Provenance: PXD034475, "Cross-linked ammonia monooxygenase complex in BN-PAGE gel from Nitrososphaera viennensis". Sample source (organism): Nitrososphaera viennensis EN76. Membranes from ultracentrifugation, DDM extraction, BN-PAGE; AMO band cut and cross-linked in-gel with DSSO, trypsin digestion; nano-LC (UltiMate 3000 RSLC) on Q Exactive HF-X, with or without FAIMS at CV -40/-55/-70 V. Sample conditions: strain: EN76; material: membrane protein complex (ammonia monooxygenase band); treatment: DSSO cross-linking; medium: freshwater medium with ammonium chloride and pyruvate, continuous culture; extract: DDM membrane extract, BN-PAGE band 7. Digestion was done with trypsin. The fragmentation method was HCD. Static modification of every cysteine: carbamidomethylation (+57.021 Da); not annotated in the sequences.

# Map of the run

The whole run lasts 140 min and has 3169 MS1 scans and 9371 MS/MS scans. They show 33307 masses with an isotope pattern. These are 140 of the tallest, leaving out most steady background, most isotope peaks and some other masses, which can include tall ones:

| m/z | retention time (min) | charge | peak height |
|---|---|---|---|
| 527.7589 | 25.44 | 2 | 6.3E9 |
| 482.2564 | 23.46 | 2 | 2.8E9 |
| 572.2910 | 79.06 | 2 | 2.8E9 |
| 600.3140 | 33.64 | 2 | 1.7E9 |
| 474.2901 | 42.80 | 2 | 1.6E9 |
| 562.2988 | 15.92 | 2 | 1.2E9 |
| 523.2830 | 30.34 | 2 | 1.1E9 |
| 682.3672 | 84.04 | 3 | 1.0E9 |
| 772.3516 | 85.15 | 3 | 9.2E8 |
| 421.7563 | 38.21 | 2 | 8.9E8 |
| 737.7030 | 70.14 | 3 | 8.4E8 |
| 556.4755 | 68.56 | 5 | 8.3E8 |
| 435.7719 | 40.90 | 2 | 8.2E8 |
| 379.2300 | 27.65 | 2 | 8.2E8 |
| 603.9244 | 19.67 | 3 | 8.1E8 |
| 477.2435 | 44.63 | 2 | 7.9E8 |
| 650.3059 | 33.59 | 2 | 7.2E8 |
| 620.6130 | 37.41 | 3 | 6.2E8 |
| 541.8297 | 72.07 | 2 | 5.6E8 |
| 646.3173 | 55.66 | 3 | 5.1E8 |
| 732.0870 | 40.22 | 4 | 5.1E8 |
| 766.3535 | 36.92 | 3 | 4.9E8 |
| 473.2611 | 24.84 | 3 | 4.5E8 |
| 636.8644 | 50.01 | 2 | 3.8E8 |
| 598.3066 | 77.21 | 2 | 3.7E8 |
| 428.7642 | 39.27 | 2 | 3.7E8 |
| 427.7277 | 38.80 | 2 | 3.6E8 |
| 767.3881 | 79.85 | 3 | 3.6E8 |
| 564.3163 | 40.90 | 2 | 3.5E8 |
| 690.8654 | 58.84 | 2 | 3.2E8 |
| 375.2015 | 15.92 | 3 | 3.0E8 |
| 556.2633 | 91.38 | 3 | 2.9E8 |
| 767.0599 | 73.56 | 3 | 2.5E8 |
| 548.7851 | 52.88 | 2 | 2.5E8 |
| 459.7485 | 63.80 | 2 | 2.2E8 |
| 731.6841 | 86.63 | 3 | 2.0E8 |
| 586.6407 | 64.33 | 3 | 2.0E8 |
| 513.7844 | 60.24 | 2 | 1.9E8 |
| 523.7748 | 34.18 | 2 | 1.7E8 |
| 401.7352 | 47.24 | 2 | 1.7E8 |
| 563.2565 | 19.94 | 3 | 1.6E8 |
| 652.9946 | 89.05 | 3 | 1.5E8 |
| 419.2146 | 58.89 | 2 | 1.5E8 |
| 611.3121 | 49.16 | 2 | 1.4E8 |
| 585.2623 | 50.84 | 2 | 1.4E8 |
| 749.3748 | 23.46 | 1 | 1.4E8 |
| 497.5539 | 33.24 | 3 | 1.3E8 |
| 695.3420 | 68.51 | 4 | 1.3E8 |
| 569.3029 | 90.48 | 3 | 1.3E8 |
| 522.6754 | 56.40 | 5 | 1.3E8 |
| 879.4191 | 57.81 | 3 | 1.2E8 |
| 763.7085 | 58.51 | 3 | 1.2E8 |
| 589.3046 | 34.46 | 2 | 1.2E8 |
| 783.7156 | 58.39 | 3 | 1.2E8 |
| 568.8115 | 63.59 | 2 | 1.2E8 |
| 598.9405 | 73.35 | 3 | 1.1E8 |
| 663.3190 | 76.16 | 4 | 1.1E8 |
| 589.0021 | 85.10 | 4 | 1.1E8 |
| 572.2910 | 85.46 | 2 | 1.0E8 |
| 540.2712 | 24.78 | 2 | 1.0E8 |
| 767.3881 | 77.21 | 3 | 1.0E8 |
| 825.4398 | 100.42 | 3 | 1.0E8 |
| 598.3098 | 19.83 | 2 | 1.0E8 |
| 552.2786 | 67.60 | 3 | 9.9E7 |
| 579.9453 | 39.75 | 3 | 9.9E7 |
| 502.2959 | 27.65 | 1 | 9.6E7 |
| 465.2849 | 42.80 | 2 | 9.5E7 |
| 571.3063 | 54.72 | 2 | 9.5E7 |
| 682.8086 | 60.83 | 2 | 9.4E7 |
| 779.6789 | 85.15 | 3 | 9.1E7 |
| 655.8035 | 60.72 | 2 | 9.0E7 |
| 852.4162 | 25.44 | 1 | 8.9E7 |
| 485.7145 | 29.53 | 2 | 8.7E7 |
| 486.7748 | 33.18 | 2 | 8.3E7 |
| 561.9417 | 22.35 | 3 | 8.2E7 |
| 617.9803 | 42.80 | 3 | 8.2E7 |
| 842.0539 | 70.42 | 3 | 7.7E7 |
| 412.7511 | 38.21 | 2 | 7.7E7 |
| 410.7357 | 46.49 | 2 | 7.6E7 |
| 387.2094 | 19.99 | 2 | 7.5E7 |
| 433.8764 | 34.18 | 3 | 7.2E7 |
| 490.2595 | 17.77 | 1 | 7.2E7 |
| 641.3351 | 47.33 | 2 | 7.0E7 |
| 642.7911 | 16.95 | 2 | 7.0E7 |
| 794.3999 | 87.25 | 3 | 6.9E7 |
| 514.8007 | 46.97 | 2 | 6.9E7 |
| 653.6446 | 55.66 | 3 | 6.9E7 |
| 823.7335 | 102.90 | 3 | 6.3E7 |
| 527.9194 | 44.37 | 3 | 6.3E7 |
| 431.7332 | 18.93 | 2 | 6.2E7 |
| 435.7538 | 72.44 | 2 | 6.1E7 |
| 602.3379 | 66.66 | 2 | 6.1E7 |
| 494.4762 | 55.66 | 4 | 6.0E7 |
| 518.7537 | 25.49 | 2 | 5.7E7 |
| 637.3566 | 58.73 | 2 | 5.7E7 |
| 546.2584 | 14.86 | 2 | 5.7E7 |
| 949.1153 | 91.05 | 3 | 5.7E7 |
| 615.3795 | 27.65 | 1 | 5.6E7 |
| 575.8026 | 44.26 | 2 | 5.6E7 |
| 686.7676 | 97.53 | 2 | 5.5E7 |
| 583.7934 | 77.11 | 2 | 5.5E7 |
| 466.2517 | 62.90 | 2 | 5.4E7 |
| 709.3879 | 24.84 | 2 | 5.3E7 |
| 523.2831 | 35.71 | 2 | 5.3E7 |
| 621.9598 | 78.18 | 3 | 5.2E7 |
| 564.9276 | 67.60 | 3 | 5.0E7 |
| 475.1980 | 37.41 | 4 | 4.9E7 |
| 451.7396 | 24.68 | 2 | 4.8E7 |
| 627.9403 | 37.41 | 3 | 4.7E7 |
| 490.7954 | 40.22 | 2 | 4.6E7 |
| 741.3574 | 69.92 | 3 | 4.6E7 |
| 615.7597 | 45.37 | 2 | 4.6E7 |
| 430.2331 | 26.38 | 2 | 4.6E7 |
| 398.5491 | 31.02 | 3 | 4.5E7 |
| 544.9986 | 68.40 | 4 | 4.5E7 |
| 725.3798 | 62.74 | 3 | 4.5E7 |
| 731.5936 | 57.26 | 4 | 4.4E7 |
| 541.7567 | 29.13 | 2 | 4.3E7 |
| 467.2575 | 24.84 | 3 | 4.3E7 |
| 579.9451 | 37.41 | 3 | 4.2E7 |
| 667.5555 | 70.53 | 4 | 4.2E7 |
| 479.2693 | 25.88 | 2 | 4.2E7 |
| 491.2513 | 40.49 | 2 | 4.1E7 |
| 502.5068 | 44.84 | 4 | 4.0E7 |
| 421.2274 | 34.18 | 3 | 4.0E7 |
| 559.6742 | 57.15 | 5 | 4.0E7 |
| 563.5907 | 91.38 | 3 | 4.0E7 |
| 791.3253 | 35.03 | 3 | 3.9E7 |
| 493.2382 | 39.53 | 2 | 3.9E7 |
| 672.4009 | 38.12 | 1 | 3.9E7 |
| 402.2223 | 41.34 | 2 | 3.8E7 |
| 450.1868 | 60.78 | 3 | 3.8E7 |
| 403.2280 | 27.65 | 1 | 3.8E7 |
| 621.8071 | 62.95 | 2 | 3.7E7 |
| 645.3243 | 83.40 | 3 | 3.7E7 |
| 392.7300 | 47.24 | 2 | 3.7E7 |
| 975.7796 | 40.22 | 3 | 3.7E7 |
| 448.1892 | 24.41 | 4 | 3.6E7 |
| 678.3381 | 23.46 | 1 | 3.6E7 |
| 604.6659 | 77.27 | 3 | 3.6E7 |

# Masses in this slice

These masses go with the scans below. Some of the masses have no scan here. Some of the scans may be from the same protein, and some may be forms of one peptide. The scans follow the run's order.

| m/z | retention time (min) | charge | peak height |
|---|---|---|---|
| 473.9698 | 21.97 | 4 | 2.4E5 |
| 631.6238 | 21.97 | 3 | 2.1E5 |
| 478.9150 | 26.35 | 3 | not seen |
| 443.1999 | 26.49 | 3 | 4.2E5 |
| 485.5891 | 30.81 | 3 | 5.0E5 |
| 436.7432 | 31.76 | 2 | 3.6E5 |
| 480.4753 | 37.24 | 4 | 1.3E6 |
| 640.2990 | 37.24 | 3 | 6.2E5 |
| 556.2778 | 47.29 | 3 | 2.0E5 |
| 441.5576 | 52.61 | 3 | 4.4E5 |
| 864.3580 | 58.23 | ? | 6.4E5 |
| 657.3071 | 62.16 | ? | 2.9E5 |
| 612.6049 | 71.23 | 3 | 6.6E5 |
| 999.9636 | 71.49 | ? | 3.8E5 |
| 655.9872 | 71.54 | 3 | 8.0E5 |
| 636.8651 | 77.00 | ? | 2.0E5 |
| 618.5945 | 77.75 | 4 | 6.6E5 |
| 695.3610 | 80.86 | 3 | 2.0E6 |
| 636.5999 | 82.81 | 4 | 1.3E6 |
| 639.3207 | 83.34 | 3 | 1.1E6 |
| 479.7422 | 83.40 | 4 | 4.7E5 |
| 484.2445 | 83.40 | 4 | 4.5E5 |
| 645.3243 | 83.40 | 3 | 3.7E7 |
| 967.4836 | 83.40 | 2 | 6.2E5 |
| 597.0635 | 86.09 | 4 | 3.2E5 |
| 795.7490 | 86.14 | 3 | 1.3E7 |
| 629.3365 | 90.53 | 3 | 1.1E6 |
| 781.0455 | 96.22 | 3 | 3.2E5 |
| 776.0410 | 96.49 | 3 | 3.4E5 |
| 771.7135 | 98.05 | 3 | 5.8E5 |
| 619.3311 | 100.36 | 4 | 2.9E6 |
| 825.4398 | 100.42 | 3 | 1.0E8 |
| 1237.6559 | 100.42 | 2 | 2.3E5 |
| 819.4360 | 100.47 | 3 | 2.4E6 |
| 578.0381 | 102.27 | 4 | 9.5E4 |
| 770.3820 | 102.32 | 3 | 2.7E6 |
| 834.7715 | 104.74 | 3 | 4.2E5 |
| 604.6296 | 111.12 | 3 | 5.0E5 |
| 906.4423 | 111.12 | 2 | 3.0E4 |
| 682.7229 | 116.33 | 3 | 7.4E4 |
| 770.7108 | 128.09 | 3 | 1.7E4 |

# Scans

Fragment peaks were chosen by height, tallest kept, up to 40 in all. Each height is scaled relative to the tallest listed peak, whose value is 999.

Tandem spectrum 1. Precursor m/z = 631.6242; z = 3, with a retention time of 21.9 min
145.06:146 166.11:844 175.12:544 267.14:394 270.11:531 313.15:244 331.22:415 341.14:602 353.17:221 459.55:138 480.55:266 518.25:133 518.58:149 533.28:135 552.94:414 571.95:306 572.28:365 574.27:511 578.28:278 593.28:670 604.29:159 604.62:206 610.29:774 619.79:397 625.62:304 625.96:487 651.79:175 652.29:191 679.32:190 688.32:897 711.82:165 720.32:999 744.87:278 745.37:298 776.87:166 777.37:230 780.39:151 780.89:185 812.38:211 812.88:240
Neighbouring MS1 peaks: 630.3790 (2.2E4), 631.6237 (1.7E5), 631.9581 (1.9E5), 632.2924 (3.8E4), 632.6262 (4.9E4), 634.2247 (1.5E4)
Likeliest peptide: DGPAIHM(+15.99)AHLEGDSDRR
How sure: confident
Ion assignments: a2 = 145.06; y2++ = 166.11; y1 = 175.12; y4++ = 267.14; b3 = 270.11; a4 = 313.15; y2 = 331.22; b4 = 341.14; y6++ = 353.17; y4 = 533.28; y15+++ = 574.27; y10++ = 578.28; y16+++ = 593.28; p-CH4SO+++ = 610.29; y11-CH4SO++ = 619.79; p-H2O+++ = 625.62; p-NH3+++ = 625.96; y11++ = 651.79; y11++ isotope = 652.29; y12-CH4SO++ = 688.32; y12-NH3++ = 711.82; y12++ = 720.32; y13-CH4SO++ = 744.87; y13-CH4SO++ isotope = 745.37; y13++ = 776.87; y13++ isotope = 777.37; y14-CH4SO++ = 780.39; y14-CH4SO++ isotope = 780.89; y14++ = 812.38; y14++ isotope = 812.88

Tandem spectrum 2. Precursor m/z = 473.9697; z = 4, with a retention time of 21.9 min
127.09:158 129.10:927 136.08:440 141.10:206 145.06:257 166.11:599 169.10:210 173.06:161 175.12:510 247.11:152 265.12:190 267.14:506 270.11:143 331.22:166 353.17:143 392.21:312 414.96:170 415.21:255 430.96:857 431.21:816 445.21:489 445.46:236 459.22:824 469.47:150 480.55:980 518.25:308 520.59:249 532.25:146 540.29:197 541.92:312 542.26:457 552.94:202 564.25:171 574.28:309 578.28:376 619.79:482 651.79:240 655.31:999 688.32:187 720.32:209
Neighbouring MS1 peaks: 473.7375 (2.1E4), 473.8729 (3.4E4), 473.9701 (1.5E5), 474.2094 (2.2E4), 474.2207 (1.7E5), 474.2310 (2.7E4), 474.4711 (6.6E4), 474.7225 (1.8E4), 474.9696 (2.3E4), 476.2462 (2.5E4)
Same neutral mass as scan 1, at another charge and at about the same time. Recurring here: scan 1's y2, y2++, y4++, y6++, y10++, y11++, y12++ and y15+++.
Likeliest peptide: DGPAIHM(+15.99)AHLEGDSDRR
How sure: confident
Ion assignments: a2 = 145.06; y2++ = 166.11; b2 = 173.06; y1 = 175.12; y4++ = 267.14; b3 = 270.11; y2 = 331.22; y6++ = 353.17; y15++++ = 430.96; y15++++ isotope = 431.21; y16++++ = 445.21; y16++++ isotope = 445.46; p-H2O++++ = 469.47; y12+++ = 480.55; y13+++ = 518.25; y14+++ = 541.92; y14+++ isotope = 542.26; y15+++ = 574.28; y10++ = 578.28; y11-CH4SO++ = 619.79; y11++ = 651.79; y12-CH4SO++ = 688.32; y12++ = 720.32

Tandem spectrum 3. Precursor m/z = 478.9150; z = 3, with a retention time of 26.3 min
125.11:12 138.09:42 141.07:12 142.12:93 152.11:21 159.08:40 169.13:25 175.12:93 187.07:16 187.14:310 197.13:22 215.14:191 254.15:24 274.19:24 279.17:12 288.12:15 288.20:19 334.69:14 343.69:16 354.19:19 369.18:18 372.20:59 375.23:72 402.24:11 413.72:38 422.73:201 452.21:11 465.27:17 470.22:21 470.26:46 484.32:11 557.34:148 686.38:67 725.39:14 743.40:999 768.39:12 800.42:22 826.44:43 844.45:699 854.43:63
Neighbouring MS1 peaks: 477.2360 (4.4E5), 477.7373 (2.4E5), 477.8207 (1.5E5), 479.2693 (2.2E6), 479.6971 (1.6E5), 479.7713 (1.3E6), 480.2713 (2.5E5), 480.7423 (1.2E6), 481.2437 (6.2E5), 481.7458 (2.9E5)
Likeliest peptide: KSVLETNM(+15.99)NLNR
How sure: probable
Ion assignments: y1 = 175.12; b5++ = 279.17; y3 = 402.24; b5 = 557.34

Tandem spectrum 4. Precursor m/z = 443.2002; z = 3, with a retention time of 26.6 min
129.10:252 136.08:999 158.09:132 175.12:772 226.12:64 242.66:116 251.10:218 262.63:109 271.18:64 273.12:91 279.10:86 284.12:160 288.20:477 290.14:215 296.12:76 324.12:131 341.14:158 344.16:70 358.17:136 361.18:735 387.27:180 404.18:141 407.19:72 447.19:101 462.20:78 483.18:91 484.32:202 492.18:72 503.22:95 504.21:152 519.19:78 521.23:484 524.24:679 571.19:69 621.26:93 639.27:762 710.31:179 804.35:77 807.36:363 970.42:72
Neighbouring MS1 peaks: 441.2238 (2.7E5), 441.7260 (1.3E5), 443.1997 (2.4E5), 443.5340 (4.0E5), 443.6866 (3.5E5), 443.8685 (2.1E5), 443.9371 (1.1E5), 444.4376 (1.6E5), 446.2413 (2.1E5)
Likeliest peptide: NDKYPADYADR
How sure: confident
Ion assignments: imm(Y) = 136.08; y1-NH3 = 158.09; y1 = 175.12; DY-CO internal = 251.10; y4++ = 262.63; y2-NH3 = 273.12; DY internal = 279.10; PAD internal = 284.12; y2 = 290.14; b3-NH3 = 341.14; y3-NH3 = 344.16; b3 = 358.17; y3 = 361.18; y7++ = 404.18; DKY internal = 407.19; YPAD internal = 447.19; b4-H2O = 503.22; b4-NH3 = 504.21; b4 = 521.23; y4 = 524.24; y5-H2O = 621.26; y5 = 639.27; y6 = 710.31; b7 = 804.35; y7 = 807.36; y8 = 970.42

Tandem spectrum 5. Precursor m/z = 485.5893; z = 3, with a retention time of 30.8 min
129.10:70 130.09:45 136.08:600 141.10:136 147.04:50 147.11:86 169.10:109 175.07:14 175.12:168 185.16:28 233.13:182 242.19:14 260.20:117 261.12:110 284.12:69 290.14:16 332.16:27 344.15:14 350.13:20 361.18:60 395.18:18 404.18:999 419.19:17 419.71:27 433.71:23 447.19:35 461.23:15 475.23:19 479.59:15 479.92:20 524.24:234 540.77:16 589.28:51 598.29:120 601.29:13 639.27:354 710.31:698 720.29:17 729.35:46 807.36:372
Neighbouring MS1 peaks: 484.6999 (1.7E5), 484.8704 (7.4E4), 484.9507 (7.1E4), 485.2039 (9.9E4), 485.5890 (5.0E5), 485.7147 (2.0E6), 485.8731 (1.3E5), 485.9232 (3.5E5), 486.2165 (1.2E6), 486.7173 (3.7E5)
Likeliest peptide: DSLREQHTLDIK
How sure: probable
Ion assignments: y1-H2O = 129.10; y1-NH3 = 130.09; y1 = 147.11; a2 = 175.07; y2-H2O = 242.19; y2 = 260.20; b7++ = 433.71; b8-H2O++ = 475.23; p-H2O+++ = 479.59; p-NH3+++ = 479.92; b9++ = 540.77; b10-H2O++ = 589.28; b10++ = 598.29; b5 = 601.29; b6 = 729.35

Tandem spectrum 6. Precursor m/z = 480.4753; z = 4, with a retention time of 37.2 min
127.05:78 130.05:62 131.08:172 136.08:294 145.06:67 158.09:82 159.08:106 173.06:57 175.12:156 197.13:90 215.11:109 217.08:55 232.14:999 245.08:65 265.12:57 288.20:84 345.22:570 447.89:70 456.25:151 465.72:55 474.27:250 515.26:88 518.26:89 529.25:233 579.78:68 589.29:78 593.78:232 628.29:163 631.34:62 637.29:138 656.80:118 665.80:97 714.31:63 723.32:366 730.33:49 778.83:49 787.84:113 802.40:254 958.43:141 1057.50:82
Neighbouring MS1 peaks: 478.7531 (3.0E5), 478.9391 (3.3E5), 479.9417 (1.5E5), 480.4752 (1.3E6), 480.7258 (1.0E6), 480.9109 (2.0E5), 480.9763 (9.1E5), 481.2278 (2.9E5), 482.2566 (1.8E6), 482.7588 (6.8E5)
Likeliest peptide: GDYTHRVEVESGDEIGR
How sure: confident
Ion assignments: imm(Y) = 136.08; a2 = 145.06; y1-NH3 = 158.09; b2 = 173.06; y1 = 175.12; y2-NH3 = 215.11; ES internal = 217.08; y2 = 232.14; DE internal = 245.08; YT internal = 265.12; y3 = 345.22; y4-H2O = 456.25; y4 = 474.27; b9++ = 529.25; y5 = 589.29; b10++ = 593.78; b11-H2O++ = 628.29; b11++ = 637.29; b12-H2O++ = 656.80; b12++ = 665.80; b13-H2O++ = 714.31; b13++ = 723.32; b6 = 730.33; b14-H2O++ = 778.83; b14++ = 787.84; b8 = 958.43; b9 = 1057.50

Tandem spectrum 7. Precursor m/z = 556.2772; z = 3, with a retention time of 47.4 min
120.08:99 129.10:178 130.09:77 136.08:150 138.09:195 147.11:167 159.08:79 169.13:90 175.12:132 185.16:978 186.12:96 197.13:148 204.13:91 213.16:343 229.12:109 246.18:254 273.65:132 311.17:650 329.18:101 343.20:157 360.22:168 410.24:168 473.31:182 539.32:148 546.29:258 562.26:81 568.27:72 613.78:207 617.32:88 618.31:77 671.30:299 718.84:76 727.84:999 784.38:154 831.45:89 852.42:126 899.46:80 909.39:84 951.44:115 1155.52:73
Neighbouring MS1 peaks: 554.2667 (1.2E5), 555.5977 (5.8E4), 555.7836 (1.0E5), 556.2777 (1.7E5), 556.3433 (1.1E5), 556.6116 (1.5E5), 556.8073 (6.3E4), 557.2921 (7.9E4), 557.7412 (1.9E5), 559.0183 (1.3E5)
Likeliest peptide: VILDASSEGGVAPGTSGK with a sodium ion in place of a proton (+21.982 Da) (unlocalised)
How sure: probable
Ion assignments: y1-H2O = 129.10; y1-NH3 = 130.09; y1 = 147.11; AS internal = 159.08; a2 = 185.16; y2-H2O = 186.12; y2 = 204.13; b2 = 213.16; LD internal = 229.12; y6++ = 273.65; y6 = 546.29; y14++ = 613.78; y7 = 617.32; y15++ = 671.30; y16-H2O++ = 718.84; y16++ = 727.84; y17++ = 784.38; b10 = 951.44; y13 = 1155.52

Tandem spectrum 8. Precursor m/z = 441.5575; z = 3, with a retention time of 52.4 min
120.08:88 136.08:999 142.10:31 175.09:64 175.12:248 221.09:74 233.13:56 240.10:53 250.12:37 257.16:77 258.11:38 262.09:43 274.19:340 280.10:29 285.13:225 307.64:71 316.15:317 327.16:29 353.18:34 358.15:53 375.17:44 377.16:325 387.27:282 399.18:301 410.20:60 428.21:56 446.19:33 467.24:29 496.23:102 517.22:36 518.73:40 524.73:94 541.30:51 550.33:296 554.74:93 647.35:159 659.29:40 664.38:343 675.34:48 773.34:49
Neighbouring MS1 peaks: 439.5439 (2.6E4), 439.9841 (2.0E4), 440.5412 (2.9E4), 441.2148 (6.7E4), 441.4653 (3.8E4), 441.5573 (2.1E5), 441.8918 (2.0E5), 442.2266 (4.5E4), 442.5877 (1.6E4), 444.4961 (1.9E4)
Likeliest peptide: FHNPYNYLVR
How sure: confident
Ion assignments: imm(F) = 120.08; imm(Y) = 136.08; y1 = 175.12; y2-NH3 = 257.16; y2 = 274.19; b2 = 285.13; NPY internal = 375.17; y3 = 387.27; b3 = 399.18; b4 = 496.23; y4 = 550.33; y5-NH3 = 647.35; b5 = 659.29; y5 = 664.38; b6 = 773.34

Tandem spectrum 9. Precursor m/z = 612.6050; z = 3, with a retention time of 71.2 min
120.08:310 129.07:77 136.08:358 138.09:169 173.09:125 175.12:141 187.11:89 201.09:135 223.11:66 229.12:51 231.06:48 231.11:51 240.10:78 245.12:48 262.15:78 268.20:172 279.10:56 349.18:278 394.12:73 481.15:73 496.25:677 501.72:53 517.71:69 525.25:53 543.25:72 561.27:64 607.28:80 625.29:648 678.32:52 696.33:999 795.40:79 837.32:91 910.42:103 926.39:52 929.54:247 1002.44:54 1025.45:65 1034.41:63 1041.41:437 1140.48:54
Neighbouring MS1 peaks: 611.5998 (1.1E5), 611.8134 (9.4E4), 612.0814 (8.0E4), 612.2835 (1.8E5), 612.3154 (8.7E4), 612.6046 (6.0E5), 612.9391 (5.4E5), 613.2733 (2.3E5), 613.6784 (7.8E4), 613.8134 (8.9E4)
Likeliest peptide: FGPSTASYDDVAEFSSR
How sure: confident
Ion assignments: imm(F) = 120.08; imm(Y) = 136.08; TA internal = 173.09; y1 = 175.12; AE internal = 201.09; DD internal = 231.06; y2-NH3 = 245.12; y2 = 262.15; YD internal = 279.10; y3 = 349.18; YDD internal = 394.12; SYDD internal = 481.15; y4 = 496.25; b6-H2O = 543.25; b6 = 561.27; y5-H2O = 607.28; y5 = 625.29; y6-H2O = 678.32; y6 = 696.33; y7 = 795.40; y8 = 910.42; b9 = 926.39; y9 = 1025.45; b10 = 1041.41; b11 = 1140.48

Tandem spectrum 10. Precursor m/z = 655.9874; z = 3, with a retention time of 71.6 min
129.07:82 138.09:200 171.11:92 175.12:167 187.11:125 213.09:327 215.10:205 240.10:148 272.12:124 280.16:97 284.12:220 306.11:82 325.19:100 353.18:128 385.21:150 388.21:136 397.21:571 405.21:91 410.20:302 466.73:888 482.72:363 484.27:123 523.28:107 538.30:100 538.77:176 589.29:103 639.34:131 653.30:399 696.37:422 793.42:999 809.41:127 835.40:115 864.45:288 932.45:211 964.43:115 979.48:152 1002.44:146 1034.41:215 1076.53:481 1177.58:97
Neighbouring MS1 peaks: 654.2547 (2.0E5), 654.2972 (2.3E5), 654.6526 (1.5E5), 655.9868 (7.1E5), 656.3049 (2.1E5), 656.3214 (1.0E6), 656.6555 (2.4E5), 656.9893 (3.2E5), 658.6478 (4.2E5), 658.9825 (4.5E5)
Likeliest peptide: VDVGLSW(+31.99)TPDAPGTYTVR
How sure: probable
Ion assignments: GL internal = 171.11; y1 = 175.12; a2 = 187.11; PD internal = 213.09; b2 = 215.10; DVG internal = 272.12; PDA internal = 284.12; SW(+31.99) internal = 306.11; b4-H2O = 353.18; DVGL internal = 385.21; y7-H2O++ = 388.21; y7++ = 397.21; b5 = 484.27; y4 = 538.30; y10++ = 538.77; y11++ = 589.29; y5 = 639.34; y6 = 696.37; y7 = 793.42; y8 = 864.45; y9 = 979.48; y10 = 1076.53; y11 = 1177.58

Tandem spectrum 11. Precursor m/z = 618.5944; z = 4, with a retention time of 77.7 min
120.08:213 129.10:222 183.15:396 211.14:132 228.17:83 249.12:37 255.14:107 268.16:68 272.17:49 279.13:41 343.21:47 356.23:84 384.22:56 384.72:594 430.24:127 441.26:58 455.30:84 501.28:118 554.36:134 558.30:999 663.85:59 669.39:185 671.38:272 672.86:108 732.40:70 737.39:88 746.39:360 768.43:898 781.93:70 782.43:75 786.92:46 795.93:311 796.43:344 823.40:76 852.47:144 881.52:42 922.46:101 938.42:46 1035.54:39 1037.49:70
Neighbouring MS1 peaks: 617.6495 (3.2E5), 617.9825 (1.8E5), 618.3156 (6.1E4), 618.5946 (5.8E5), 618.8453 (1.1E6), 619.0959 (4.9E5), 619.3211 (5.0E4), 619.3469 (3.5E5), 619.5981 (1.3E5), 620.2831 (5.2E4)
Likeliest peptide: VKQVVDPSKDFTFVLPIGASAPR
How sure: confident
Ion assignments: imm(F) = 120.08; b2-NH3 = 211.14; b2 = 228.17; FT internal = 249.12; y2-NH3 = 255.14; PIG internal = 268.16; y2 = 272.17; y3 = 343.21; b3 = 356.23; y8++ = 384.72; y4 = 430.24; y9++ = 441.26; b4 = 455.30; y5 = 501.28; b5 = 554.36; y6 = 558.30; b12-H2O++ = 663.85; b6 = 669.39; y7 = 671.38; b12++ = 672.86; b13-H2O++ = 737.39; b13++ = 746.39; y8 = 768.43; b14-H2O++ = 786.92; b14++ = 795.93; b14++ isotope = 796.43; b15++ = 852.47; y9 = 881.52

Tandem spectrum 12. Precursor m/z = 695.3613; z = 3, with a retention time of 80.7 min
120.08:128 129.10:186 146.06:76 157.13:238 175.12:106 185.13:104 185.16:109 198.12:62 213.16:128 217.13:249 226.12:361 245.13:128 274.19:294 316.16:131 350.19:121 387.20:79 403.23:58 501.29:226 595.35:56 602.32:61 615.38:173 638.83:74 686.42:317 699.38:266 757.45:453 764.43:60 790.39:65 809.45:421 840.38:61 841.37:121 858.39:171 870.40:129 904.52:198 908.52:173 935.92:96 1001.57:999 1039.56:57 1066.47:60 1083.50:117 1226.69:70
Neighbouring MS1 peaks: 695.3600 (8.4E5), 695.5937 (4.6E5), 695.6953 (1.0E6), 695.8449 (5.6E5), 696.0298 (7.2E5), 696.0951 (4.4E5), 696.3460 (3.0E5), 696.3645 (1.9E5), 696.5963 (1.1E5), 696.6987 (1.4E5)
Likeliest peptide: AITNNQDTPQPFAAIVEVR
How sure: confident
Ion assignments: imm(F) = 120.08; a2 = 157.13; y1 = 175.12; b2 = 185.13; IV-CO internal = 185.16; PQ-CO internal = 198.12; IV internal = 213.16; PF-CO internal = 217.13; PQ internal = 226.12; PF internal = 245.13; y2 = 274.19; PFA internal = 316.16; PFAA internal = 387.20; y3 = 403.23; y9++ = 501.29; y5 = 615.38; y6 = 686.42; y7 = 757.45; b8-H2O = 840.38; b8-NH3 = 841.37; b8 = 858.39; y8 = 904.52; y9 = 1001.57; b10-NH3 = 1066.47; b10 = 1083.50; y11 = 1226.69

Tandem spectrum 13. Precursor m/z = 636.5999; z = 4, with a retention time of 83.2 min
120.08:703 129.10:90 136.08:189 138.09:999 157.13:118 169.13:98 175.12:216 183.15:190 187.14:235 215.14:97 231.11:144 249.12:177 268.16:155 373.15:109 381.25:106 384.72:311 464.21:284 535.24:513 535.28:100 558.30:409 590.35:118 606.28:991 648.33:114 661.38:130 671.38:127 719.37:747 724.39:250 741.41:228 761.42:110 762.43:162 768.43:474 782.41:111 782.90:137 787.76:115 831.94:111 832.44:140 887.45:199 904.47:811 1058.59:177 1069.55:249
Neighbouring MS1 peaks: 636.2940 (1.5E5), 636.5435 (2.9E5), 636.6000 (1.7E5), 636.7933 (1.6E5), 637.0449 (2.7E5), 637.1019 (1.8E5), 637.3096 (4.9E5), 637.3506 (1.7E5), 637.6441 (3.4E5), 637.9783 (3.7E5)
Likeliest peptide: unidentified

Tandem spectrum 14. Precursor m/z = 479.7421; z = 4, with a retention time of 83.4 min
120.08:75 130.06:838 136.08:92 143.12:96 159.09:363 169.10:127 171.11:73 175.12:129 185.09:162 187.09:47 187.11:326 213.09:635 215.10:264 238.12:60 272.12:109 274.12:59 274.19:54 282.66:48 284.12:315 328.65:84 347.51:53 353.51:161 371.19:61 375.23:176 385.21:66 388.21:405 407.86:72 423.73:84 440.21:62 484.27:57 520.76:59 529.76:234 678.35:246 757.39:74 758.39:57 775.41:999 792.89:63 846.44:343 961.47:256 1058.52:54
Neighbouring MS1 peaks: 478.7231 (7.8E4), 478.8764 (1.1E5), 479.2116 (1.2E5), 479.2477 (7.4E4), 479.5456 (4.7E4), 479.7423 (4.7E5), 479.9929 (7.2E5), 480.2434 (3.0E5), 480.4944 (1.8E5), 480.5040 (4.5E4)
Relative to scan 10, the neutral mass is about 50.00 Da lighter. The peaks in common include that scan's b2, b5 and y1.
Likeliest peptide: VDVGLSWTPDAPGT(-18.01)YTVR
How sure: probable
Ion assignments: imm(Y) = 136.08; GL-CO internal = 143.12; imm(W) = 159.09; AP internal = 169.10; GL internal = 171.11; y1 = 175.12; PD-CO internal = 185.09; a2 = 187.11; PD internal = 213.09; b2 = 215.10; PGT(-18.01) internal = 238.12; DVG internal = 272.12; SW internal = 274.12; y2 = 274.19; PDA internal = 284.12; b4 = 371.19; y3 = 375.23; DVGL internal = 385.21; y7++ = 388.21; y8++ = 423.73; b5 = 484.27; y10-H2O++ = 520.76; y10++ = 529.76; y6 = 678.35; y7-NH3 = 758.39; y7 = 775.41; y15-H2O++ = 792.89; y8 = 846.44; y9 = 961.47; y10 = 1058.52

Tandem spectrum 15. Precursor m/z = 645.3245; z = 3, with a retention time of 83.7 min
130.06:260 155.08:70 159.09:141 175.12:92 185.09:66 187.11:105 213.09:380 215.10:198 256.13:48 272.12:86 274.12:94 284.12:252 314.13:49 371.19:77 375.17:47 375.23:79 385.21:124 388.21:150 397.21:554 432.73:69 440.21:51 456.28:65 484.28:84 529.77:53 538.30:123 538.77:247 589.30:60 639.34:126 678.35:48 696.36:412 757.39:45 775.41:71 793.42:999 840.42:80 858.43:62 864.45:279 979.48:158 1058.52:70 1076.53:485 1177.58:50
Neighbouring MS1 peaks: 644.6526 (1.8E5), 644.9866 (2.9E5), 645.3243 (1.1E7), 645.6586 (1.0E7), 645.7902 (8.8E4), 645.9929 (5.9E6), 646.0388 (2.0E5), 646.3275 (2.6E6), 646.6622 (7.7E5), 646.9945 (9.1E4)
Compared with scan 14, this peptide measures about 18.01 Da heavier. The peaks in common include scan 14's b2, b4, b5, y1 and y3. Moved by the same mass, divided by the ion's charge: scan 14's y6 to 696.36, y7 to 793.42, y7++ to 397.21, y8 to 864.45, y8++ to 432.73.
Likeliest peptide: VDVGLSWTPDAPGTYTVR
How sure: confident
Ion assignments: PG internal = 155.08; imm(W) = 159.09; y1 = 175.12; PD-CO internal = 185.09; a2 = 187.11; PD internal = 213.09; b2 = 215.10; PGT internal = 256.13; DVG internal = 272.12; SW internal = 274.12; PDA internal = 284.12; TPD internal = 314.13; b4 = 371.19; SWT internal = 375.17; y3 = 375.23; DVGL internal = 385.21; y7-H2O++ = 388.21; y7++ = 397.21; y8++ = 432.73; a5 = 456.28; b5 = 484.28; y10-H2O++ = 529.77; y4 = 538.30; y10++ = 538.77; y11++ = 589.30; y5 = 639.34; y6-H2O = 678.35; y6 = 696.36; b7 = 757.39; y7-H2O = 775.41; y7 = 793.42; b8-H2O = 840.42; b8 = 858.43; y8 = 864.45; y9 = 979.48; y10-H2O = 1058.52; y10 = 1076.53; y11 = 1177.58

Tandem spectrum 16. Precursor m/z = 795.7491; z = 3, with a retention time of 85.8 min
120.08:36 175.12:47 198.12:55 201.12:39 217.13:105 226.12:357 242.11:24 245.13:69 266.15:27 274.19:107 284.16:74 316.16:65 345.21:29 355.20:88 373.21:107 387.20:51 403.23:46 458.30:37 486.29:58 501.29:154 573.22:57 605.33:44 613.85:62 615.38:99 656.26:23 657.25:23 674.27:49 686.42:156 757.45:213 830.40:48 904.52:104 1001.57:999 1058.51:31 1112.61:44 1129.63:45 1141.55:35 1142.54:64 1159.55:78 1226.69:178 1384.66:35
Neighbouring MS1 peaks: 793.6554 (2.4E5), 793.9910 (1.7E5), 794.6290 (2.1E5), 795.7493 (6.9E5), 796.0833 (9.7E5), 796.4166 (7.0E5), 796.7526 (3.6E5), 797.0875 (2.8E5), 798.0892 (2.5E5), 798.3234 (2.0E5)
Relative to scan 12, the neutral mass is about 301.16 Da heavier. The peaks in common include scan 12's y3, y5, y6, y7, y8, y9, y9++ and y11. Moved by the same mass: scan 12's b2 to 486.29 (b5 here), b8 to 1159.55 (b11 here), b10 to 1384.66 (b13 here).
Likeliest peptide: LSTAITNNQDTPQPFAAIVEVR
How sure: confident
Ion assignments: imm(F) = 120.08; y1 = 175.12; PQ-CO internal = 198.12; b2 = 201.12; PF-CO internal = 217.13; PQ internal = 226.12; PF internal = 245.13; y2 = 274.19; b3-H2O = 284.16; PFA internal = 316.16; a4 = 345.21; b4-H2O = 355.20; b4 = 373.21; PFAA internal = 387.20; y3 = 403.23; a5 = 458.30; b5 = 486.29; y9++ = 501.29; y11-NH3++ = 605.33; y11++ = 613.85; y5 = 615.38; y6 = 686.42; y7 = 757.45; y8 = 904.52; y9 = 1001.57; b10 = 1058.51; y10-NH3 = 1112.61; y10 = 1129.63; b11-H2O = 1141.55; b11-NH3 = 1142.54; b11 = 1159.55; y11 = 1226.69; b13 = 1384.66

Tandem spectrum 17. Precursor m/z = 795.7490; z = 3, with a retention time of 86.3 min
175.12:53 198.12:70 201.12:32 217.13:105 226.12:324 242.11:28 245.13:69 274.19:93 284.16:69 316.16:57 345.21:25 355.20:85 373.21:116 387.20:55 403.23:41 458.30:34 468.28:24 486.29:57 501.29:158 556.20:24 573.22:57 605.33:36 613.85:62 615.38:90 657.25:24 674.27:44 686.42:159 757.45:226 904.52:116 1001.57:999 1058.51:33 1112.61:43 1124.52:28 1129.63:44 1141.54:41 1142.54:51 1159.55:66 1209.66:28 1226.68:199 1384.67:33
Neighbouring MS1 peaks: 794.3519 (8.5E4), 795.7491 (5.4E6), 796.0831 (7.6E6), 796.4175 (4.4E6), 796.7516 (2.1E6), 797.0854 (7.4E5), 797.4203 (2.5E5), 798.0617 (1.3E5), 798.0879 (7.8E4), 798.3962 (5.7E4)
The same precursor as scan 16. Shared peaks include scan 16's y6, y7, y8, y9, y9++, y10, y11 and y11++.
Likeliest peptide: LSTAITNNQDTPQPFAAIVEVR
How sure: confident
Ion assignments: y1 = 175.12; PQ-CO internal = 198.12; b2 = 201.12; PF-CO internal = 217.13; PQ internal = 226.12; PF internal = 245.13; y2 = 274.19; b3-H2O = 284.16; PFA internal = 316.16; a4 = 345.21; b4-H2O = 355.20; b4 = 373.21; PFAA internal = 387.20; y3 = 403.23; a5 = 458.30; b5-H2O = 468.28; b5 = 486.29; y9++ = 501.29; y11-NH3++ = 605.33; y11++ = 613.85; y5 = 615.38; y6 = 686.42; y7 = 757.45; y8 = 904.52; y9 = 1001.57; b10 = 1058.51; y10-NH3 = 1112.61; y10 = 1129.63; b11-H2O = 1141.54; b11-NH3 = 1142.54; b11 = 1159.55; y11-NH3 = 1209.66; y11 = 1226.68; b13 = 1384.67

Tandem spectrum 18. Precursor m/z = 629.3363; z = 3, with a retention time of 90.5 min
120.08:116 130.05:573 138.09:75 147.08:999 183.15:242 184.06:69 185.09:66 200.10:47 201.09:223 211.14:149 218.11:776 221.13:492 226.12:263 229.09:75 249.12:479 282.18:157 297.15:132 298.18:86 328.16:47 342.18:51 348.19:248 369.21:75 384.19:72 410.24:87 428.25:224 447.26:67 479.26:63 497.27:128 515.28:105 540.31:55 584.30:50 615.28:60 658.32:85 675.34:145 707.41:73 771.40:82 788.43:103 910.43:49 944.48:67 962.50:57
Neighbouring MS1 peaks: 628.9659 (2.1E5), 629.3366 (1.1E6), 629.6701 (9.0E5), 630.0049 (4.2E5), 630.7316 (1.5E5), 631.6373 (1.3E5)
Likeliest peptide: TFVVNNISSPQALSPIAQ
How sure: confident
Ion assignments: imm(F) = 120.08; y1-NH3 = 130.05; y1 = 147.08; PI-CO internal = 183.15; SP internal = 185.09; y2-H2O = 200.10; y2-NH3 = 201.09; PI internal = 211.14; y2 = 218.11; a2 = 221.13; PQ internal = 226.12; NN internal = 229.09; b2 = 249.12; PIA internal = 282.18; PQA internal = 297.15; LSP internal = 298.18; VNN internal = 328.16; NNI internal = 342.18; b3 = 348.19; ALSP internal = 369.21; SPQA internal = 384.19; y4-H2O = 410.24; y4 = 428.25; b4 = 447.26; y5-H2O = 497.27; y5 = 515.28; b6-NH3 = 658.32; b6 = 675.34; b7-NH3 = 771.40; b7 = 788.43; b9-H2O = 944.48; b9 = 962.50

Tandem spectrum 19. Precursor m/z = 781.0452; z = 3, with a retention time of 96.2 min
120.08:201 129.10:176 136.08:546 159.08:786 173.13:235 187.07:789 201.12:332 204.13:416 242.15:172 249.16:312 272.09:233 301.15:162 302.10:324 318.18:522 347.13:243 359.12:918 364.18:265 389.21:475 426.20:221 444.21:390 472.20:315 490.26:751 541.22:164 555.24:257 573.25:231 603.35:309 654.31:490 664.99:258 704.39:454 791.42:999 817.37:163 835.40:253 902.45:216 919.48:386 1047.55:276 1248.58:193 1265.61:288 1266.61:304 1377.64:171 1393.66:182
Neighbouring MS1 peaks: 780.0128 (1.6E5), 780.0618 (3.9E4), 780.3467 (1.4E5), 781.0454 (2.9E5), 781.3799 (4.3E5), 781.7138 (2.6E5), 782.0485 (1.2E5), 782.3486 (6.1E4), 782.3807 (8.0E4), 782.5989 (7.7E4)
Likeliest peptide: DADGITVYLQW(+31.99)QQSTLTANGK
How sure: probable
Ion assignments: y1-H2O = 129.10; imm(Y) = 136.08; a2 = 159.08; TV-CO internal = 173.13; b2 = 187.07; TV internal = 201.12; y2 = 204.13; LQ internal = 242.15; y3-NH3 = 301.15; b3 = 302.10; y3 = 318.18; QW(+31.99) internal = 347.13; b4 = 359.12; TVY internal = 364.18; y4 = 389.21; a5 = 444.21; b5 = 472.20; y5 = 490.26; b6-H2O = 555.24; b6 = 573.25; y6 = 603.35; b7-H2O = 654.31; y7 = 704.39; y8 = 791.42; b8-H2O = 817.37; y14++ = 835.40; y9-NH3 = 902.45; y9 = 919.48; y10 = 1047.55; y11-NH3 = 1248.58; y11 = 1265.61; y11 isotope = 1266.61; y12 = 1393.66

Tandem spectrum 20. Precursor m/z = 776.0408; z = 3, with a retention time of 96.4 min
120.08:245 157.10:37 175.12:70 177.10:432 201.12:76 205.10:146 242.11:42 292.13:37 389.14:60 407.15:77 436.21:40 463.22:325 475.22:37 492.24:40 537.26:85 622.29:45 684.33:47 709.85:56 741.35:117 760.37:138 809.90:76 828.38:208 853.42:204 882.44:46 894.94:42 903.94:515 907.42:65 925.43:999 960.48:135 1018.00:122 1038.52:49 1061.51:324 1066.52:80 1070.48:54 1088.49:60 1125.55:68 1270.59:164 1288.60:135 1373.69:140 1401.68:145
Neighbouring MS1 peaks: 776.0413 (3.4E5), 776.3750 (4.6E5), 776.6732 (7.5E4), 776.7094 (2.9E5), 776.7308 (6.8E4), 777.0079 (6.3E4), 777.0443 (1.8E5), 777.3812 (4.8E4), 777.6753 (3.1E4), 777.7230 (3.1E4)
Likeliest peptide: none found

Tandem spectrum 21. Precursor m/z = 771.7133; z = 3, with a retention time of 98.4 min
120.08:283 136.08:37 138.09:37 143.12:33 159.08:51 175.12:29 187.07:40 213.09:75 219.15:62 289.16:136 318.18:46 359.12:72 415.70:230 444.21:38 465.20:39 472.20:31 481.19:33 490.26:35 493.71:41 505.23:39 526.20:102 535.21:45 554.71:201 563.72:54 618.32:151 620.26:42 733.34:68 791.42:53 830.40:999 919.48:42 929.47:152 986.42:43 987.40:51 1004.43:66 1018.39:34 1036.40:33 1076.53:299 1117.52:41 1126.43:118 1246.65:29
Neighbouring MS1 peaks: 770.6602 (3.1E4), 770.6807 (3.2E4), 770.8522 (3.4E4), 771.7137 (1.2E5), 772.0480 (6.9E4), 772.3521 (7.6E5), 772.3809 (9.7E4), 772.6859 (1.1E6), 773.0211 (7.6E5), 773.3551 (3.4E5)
Likeliest peptide: DADGITVYLQW(+3.99)QQSTLTANGK
How sure: possible
Ion assignments: imm(Y) = 136.08; a2 = 159.08; b2 = 187.07; y3 = 318.18; b4 = 359.12; a5 = 444.21; b5 = 472.20; y5 = 490.26; y8 = 791.42; y9 = 919.48

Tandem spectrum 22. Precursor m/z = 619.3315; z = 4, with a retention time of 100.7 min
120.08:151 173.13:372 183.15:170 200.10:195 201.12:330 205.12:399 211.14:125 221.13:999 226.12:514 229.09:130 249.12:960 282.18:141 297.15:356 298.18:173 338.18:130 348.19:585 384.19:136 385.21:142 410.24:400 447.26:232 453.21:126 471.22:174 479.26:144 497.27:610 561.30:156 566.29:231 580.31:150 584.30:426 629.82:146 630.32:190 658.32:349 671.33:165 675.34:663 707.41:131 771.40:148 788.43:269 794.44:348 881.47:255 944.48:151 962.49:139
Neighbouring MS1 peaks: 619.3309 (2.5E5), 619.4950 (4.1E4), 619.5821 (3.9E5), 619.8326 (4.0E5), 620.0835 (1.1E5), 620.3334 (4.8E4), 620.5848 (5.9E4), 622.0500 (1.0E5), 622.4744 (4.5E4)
Compared with scan 18, the neutral mass is about 588.31 Da heavier. The peaks in common include scan 18's b2, b3, b4, b6, b7 and b9.
Likeliest peptide: TFVVNNISSPQALSPIAQSTITVS
How sure: probable
Ion assignments: imm(F) = 120.08; IS-CO internal = 173.13; PI-CO internal = 183.15; QA internal = 200.10; IS internal = 201.12; y2 = 205.12; PI internal = 211.14; a2 = 221.13; PQ internal = 226.12; NN internal = 229.09; b2 = 249.12; PIA internal = 282.18; PQA internal = 297.15; LSP internal = 298.18; b3 = 348.19; SPQA internal = 384.19; ISSP internal = 385.21; PQAL internal = 410.24; b4 = 447.26; PQALS internal = 497.27; b5 = 561.30; b6-NH3 = 658.32; b6 = 675.34; b7-NH3 = 771.40; b7 = 788.43; b9-H2O = 944.48; b9 = 962.49

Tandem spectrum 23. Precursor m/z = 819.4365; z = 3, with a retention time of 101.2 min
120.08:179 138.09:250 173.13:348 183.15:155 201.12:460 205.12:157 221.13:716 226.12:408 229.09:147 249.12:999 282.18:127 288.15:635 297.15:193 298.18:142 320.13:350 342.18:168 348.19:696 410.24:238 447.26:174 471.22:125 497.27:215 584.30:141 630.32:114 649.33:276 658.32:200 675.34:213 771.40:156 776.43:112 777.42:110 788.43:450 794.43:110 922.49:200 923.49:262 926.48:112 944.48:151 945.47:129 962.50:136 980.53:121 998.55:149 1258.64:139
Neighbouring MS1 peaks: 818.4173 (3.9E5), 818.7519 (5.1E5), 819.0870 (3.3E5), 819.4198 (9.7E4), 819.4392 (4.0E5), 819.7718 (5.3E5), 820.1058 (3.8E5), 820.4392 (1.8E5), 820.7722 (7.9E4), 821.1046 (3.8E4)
Likeliest peptide: TFVVNNISSPQALSPIAQSTIT(-18.01)VS
How sure: unlikely
Ion assignments: imm(F) = 120.08; IS-CO internal = 173.13; IS internal = 201.12; y2 = 205.12; a2 = 221.13; PQ internal = 226.12; NN internal = 229.09; b2 = 249.12; PIA internal = 282.18; y3 = 288.15; PQA internal = 297.15; LSP internal = 298.18; NNI internal = 342.18; b3 = 348.19; PQAL internal = 410.24; b4 = 447.26; PQALS internal = 497.27; b6-NH3 = 658.32; b6 = 675.34; b7-NH3 = 771.40; b7 = 788.43; b9-H2O = 944.48; b9-NH3 = 945.47; b9 = 962.50; y10-H2O = 980.53; y10 = 998.55; b12 = 1258.64

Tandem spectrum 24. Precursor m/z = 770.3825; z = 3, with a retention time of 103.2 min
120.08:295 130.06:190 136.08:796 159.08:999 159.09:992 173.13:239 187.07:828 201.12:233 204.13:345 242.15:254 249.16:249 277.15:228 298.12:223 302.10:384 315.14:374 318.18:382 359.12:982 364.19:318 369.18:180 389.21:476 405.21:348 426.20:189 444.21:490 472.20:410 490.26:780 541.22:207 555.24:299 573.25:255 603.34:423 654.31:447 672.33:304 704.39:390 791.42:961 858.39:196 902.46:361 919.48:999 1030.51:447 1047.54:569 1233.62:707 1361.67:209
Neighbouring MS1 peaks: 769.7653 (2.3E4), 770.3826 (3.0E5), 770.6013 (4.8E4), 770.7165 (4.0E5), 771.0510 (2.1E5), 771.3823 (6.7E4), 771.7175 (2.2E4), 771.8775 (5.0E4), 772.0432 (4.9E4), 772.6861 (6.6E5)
Against scan 19, the neutral mass is about 31.99 Da lighter. The peaks in common include that scan's y3, y4, y5, y6, y7, y8, y9 and y10. Moved by the same mass: that scan's y11 to 1233.62, y12 to 1361.67.
Likeliest peptide: DADGITVYLQWQQSTLTANGK
How sure: confident
Ion assignments: imm(Y) = 136.08; a2 = 159.08; imm(W) = 159.09; TV-CO internal = 173.13; b2 = 187.07; TV internal = 201.12; y2 = 204.13; LQ internal = 242.15; YL-CO internal = 249.16; YL internal = 277.15; b3 = 302.10; QW internal = 315.14; y3 = 318.18; b4 = 359.12; TVY internal = 364.19; y4 = 389.21; YLQ internal = 405.21; a5 = 444.21; b5 = 472.20; y5 = 490.26; b6-H2O = 555.24; b6 = 573.25; y6 = 603.34; b7-H2O = 654.31; y7 = 704.39; y8 = 791.42; y9-NH3 = 902.46; y9 = 919.48; y10-NH3 = 1030.51; y10 = 1047.54; y11 = 1233.62; y12 = 1361.67

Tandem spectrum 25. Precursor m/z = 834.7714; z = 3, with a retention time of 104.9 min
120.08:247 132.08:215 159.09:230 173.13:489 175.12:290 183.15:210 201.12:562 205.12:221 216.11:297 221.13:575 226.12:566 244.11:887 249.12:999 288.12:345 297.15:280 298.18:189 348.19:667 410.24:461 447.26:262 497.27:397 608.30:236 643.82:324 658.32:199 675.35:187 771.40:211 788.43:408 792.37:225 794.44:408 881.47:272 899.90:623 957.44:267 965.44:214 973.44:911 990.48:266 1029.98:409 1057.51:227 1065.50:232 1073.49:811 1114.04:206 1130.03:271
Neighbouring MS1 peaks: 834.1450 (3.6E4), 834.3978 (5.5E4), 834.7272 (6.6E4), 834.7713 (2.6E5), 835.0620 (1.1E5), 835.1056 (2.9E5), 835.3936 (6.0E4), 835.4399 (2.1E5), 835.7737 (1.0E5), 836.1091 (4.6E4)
Likeliest peptide: TFVVNNIS(+27.99)SPQALSPIAQSTITVS
How sure: unlikely
Competing matches: TFVVNNISS(+27.99)PQALSPIAQSTITVS [unlikely]
Too few site-determining ions to place the modification firmly.
Ion assignments (first sequence): imm(F) = 120.08; y2 = 205.12; a2 = 221.13; b2 = 249.12; PQA internal = 297.15; LSP internal = 298.18; b3 = 348.19; PQAL internal = 410.24; b4 = 447.26; PQALS internal = 497.27; b6-NH3 = 658.32; b6 = 675.35; b7-NH3 = 771.40; b7 = 788.43; b9 = 990.48

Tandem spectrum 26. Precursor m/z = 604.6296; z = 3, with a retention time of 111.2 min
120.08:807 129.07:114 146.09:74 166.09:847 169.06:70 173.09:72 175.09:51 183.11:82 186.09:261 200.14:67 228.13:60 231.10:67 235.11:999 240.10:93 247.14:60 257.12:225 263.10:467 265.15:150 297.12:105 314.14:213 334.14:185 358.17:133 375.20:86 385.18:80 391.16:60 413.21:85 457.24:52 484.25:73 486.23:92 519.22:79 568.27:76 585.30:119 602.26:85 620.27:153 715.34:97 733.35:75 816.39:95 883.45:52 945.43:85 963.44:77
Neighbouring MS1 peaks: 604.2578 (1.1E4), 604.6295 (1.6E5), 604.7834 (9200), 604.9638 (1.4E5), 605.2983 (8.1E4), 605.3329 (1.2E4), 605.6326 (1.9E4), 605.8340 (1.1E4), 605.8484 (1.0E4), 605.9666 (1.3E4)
Likeliest peptide: DFAGQTLTEVTAGQQVF
How sure: confident
Ion assignments: imm(F) = 120.08; AG internal = 129.07; y1 = 166.09; TA internal = 173.09; GQ internal = 186.09; QV-CO internal = 200.14; QV internal = 228.13; TE internal = 231.10; a2 = 235.11; QQ internal = 257.12; b2 = 263.10; y2 = 265.15; GQQ internal = 314.14; b3 = 334.14; AGQT internal = 358.17; y3-H2O = 375.20; AGQQ internal = 385.18; b4 = 391.16; GQQV internal = 413.21; b5 = 519.22; b6-H2O = 602.26; b6 = 620.27; b7-H2O = 715.34; b7 = 733.35; b8-H2O = 816.39; b9-H2O = 945.43; b9 = 963.44

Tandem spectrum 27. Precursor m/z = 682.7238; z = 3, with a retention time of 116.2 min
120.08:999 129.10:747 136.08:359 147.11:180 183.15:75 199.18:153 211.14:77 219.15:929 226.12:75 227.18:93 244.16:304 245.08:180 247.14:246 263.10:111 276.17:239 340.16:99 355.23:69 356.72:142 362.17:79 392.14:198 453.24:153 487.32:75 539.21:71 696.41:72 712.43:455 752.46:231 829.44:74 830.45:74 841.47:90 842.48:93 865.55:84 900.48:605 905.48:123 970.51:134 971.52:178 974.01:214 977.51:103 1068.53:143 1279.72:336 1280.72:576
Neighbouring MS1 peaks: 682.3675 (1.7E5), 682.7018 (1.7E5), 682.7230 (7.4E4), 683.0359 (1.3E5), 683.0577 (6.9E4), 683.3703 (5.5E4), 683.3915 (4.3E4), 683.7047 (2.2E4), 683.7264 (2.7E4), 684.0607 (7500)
Likeliest peptide: IIQVLNALLYNSVDFVPK
How sure: probable
Ion assignments: imm(F) = 120.08; y1-H2O = 129.10; imm(Y) = 136.08; y1 = 147.11; a2 = 199.18; b2 = 227.18; y2 = 244.16; b3 = 355.23; y8++ = 453.24; b7 = 752.46; b8 = 865.55; y8 = 905.48; y9 = 1068.53
Further peaks fit a co-eluting peptide: VFDEFKPLVEEPQNLIK, charge 3, m/z 682.37; its peaks: b2 = 247.14; b3 = 362.17; y4 = 487.32; y6 = 712.43; y7 = 841.47; y8 = 970.51; y11 = 1279.72

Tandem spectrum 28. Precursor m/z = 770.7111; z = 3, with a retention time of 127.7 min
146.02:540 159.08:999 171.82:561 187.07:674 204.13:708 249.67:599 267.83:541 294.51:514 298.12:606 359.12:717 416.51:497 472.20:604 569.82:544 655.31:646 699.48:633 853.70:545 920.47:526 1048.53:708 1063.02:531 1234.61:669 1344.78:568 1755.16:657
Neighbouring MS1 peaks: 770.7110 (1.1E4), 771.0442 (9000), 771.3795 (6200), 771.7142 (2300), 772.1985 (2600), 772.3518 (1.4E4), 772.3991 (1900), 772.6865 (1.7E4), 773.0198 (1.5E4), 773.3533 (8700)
Compared with scan 24, the neutral mass is about 0.99 Da heavier. Recurring here: that scan's b2, b4, b5 and y2. Shifted by that mass: that scan's y9 to 920.47, y10 to 1048.53, y11 to 1234.61.
Likeliest peptide: DADGITVYLQWQQSTLTAN(+0.98)GK
How sure: probable
Ion assignments: a2 = 159.08; b2 = 187.07; y2 = 204.13; b4 = 359.12; b5 = 472.20; y9 = 920.47; y10 = 1048.53; y11 = 1234.61

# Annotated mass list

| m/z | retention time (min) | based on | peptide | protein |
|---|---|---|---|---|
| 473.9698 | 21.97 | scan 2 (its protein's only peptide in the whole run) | DGPAIHM(+15.99)AHLEGDSDRR | Putative inosine-5'-monophosphate dehydrogenase (A0A060HJ75) (rests on one peptide) |
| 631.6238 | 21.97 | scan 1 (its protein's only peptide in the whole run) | DGPAIHM(+15.99)AHLEGDSDRR | Putative inosine-5'-monophosphate dehydrogenase (A0A060HJ75) (rests on one peptide) |
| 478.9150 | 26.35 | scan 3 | KSVLETNM(+15.99)NLNR | histidine kinase (A0A060HK76) |
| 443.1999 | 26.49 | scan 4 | NDKYPADYADR | Uncharacterized protein (A0A060HS03) |
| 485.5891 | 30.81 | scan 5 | DSLREQHTLDIK | CARDB domain-containing protein (A0A060HUM0) |
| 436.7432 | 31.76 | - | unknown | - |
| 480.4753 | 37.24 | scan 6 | GDYTHRVEVESGDEIGR | histidine kinase (A0A060HK76) |
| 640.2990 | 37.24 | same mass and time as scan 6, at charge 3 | GDYTHRVEVESGDEIGR | histidine kinase (A0A060HK76) |
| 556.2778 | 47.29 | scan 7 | VILDASSEGGVAPGTSGK with a sodium ion in place of a proton (+21.982 Da) (unlocalised) | CARDB domain-containing protein (A0A060HUM0) |
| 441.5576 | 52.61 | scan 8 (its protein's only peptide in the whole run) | FHNPYNYLVR | Putative Patatin-like phospholipase (A0A060HL95) (rests on one peptide) |
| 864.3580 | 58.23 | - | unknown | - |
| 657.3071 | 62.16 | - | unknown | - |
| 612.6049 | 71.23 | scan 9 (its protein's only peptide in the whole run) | FGPSTASYDDVAEFSSR | Putative subtilase family protein (A0A060HNZ2) (rests on one peptide) |
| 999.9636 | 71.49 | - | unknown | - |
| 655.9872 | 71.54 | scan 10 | VDVGLSW(+31.99)TPDAPGTYTVR | Uncharacterized protein (A0A060HS03) |
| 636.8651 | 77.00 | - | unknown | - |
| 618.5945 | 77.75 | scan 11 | VKQVVDPSKDFTFVLPIGASAPR | Uncharacterized protein (A0A060HS03) |
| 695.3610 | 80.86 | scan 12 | AITNNQDTPQPFAAIVEVR | Uncharacterized protein (A0A060HS03) |
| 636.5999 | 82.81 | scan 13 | unknown | - |
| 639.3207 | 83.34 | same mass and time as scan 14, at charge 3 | VDVGLSWTPDAPGT(-18.01)YTVR | Uncharacterized protein (A0A060HS03) |
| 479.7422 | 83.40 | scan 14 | VDVGLSWTPDAPGT(-18.01)YTVR | Uncharacterized protein (A0A060HS03) |
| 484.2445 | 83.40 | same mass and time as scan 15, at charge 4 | VDVGLSWTPDAPGTYTVR | Uncharacterized protein (A0A060HS03) |
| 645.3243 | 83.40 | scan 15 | VDVGLSWTPDAPGTYTVR | Uncharacterized protein (A0A060HS03) |
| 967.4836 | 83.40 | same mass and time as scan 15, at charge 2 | VDVGLSWTPDAPGTYTVR | Uncharacterized protein (A0A060HS03) |
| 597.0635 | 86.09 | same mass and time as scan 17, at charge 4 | LSTAITNNQDTPQPFAAIVEVR | Uncharacterized protein (A0A060HS03) |
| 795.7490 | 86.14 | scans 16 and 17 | LSTAITNNQDTPQPFAAIVEVR | Uncharacterized protein (A0A060HS03) |
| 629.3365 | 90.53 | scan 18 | TFVVNNISSPQALSPIAQ | Uncharacterized protein (A0A060HS03) |
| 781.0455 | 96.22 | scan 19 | DADGITVYLQW(+31.99)QQSTLTANGK | Uncharacterized protein (A0A060HS03) |
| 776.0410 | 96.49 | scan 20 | unknown | - |
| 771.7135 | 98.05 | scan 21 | DADGITVYLQW(+3.99)QQSTLTANGK (only a guess) | Uncharacterized protein (A0A060HS03), if the peptide is right |
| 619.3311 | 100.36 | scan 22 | TFVVNNISSPQALSPIAQSTITVS | Uncharacterized protein (A0A060HS03) |
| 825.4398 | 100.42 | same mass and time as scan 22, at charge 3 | TFVVNNISSPQALSPIAQSTITVS | Uncharacterized protein (A0A060HS03) |
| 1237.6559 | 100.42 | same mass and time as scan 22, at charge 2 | TFVVNNISSPQALSPIAQSTITVS | Uncharacterized protein (A0A060HS03) |
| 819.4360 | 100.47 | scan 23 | TFVVNNISSPQALSPIAQSTIT(-18.01)VS (only a guess) | Uncharacterized protein (A0A060HS03), if the peptide is right |
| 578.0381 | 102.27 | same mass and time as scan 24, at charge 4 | DADGITVYLQWQQSTLTANGK | Uncharacterized protein (A0A060HS03) |
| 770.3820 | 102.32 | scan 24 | DADGITVYLQWQQSTLTANGK | Uncharacterized protein (A0A060HS03) |
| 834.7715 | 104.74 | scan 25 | TFVVNNIS(+27.99)SPQALSPIAQSTITVS (only a guess) | Uncharacterized protein (A0A060HS03), if the peptide is right |
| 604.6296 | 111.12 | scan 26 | DFAGQTLTEVTAGQQVF | Uncharacterized protein (A0A060HS03) |
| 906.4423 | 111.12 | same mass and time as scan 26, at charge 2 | DFAGQTLTEVTAGQQVF | Uncharacterized protein (A0A060HS03) |
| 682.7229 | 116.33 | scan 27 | IIQVLNALLYNSVDFVPK | histidine kinase (A0A060HK76) |
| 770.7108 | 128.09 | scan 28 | DADGITVYLQWQQSTLTAN(+0.98)GK | Uncharacterized protein (A0A060HS03) |

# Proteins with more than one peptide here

- Scans 3, 6 and 27: 3 peptides of histidine kinase (NVIE_026350, A0A060HK76). These scans cover residues 344-360, 370-381 and 664-681 of its 786 residues.
- Scans 4, 10, 11, 12, 14, 15, 16, 17, 18, 19, 22, 24, 26 and 28: 9 peptides of Uncharacterized protein (NVIE_016740, A0A060HS03). These scans cover residues 1055-1088 and 1101-1202 of its 1202 residues. Scans 21, 23 and 25 may belong here too.
- Scans 5 and 7: 2 peptides of CARDB domain-containing protein (NVIE_028570, A0A060HUM0). These scans cover residues 174-191 and 497-508 of its 599 residues.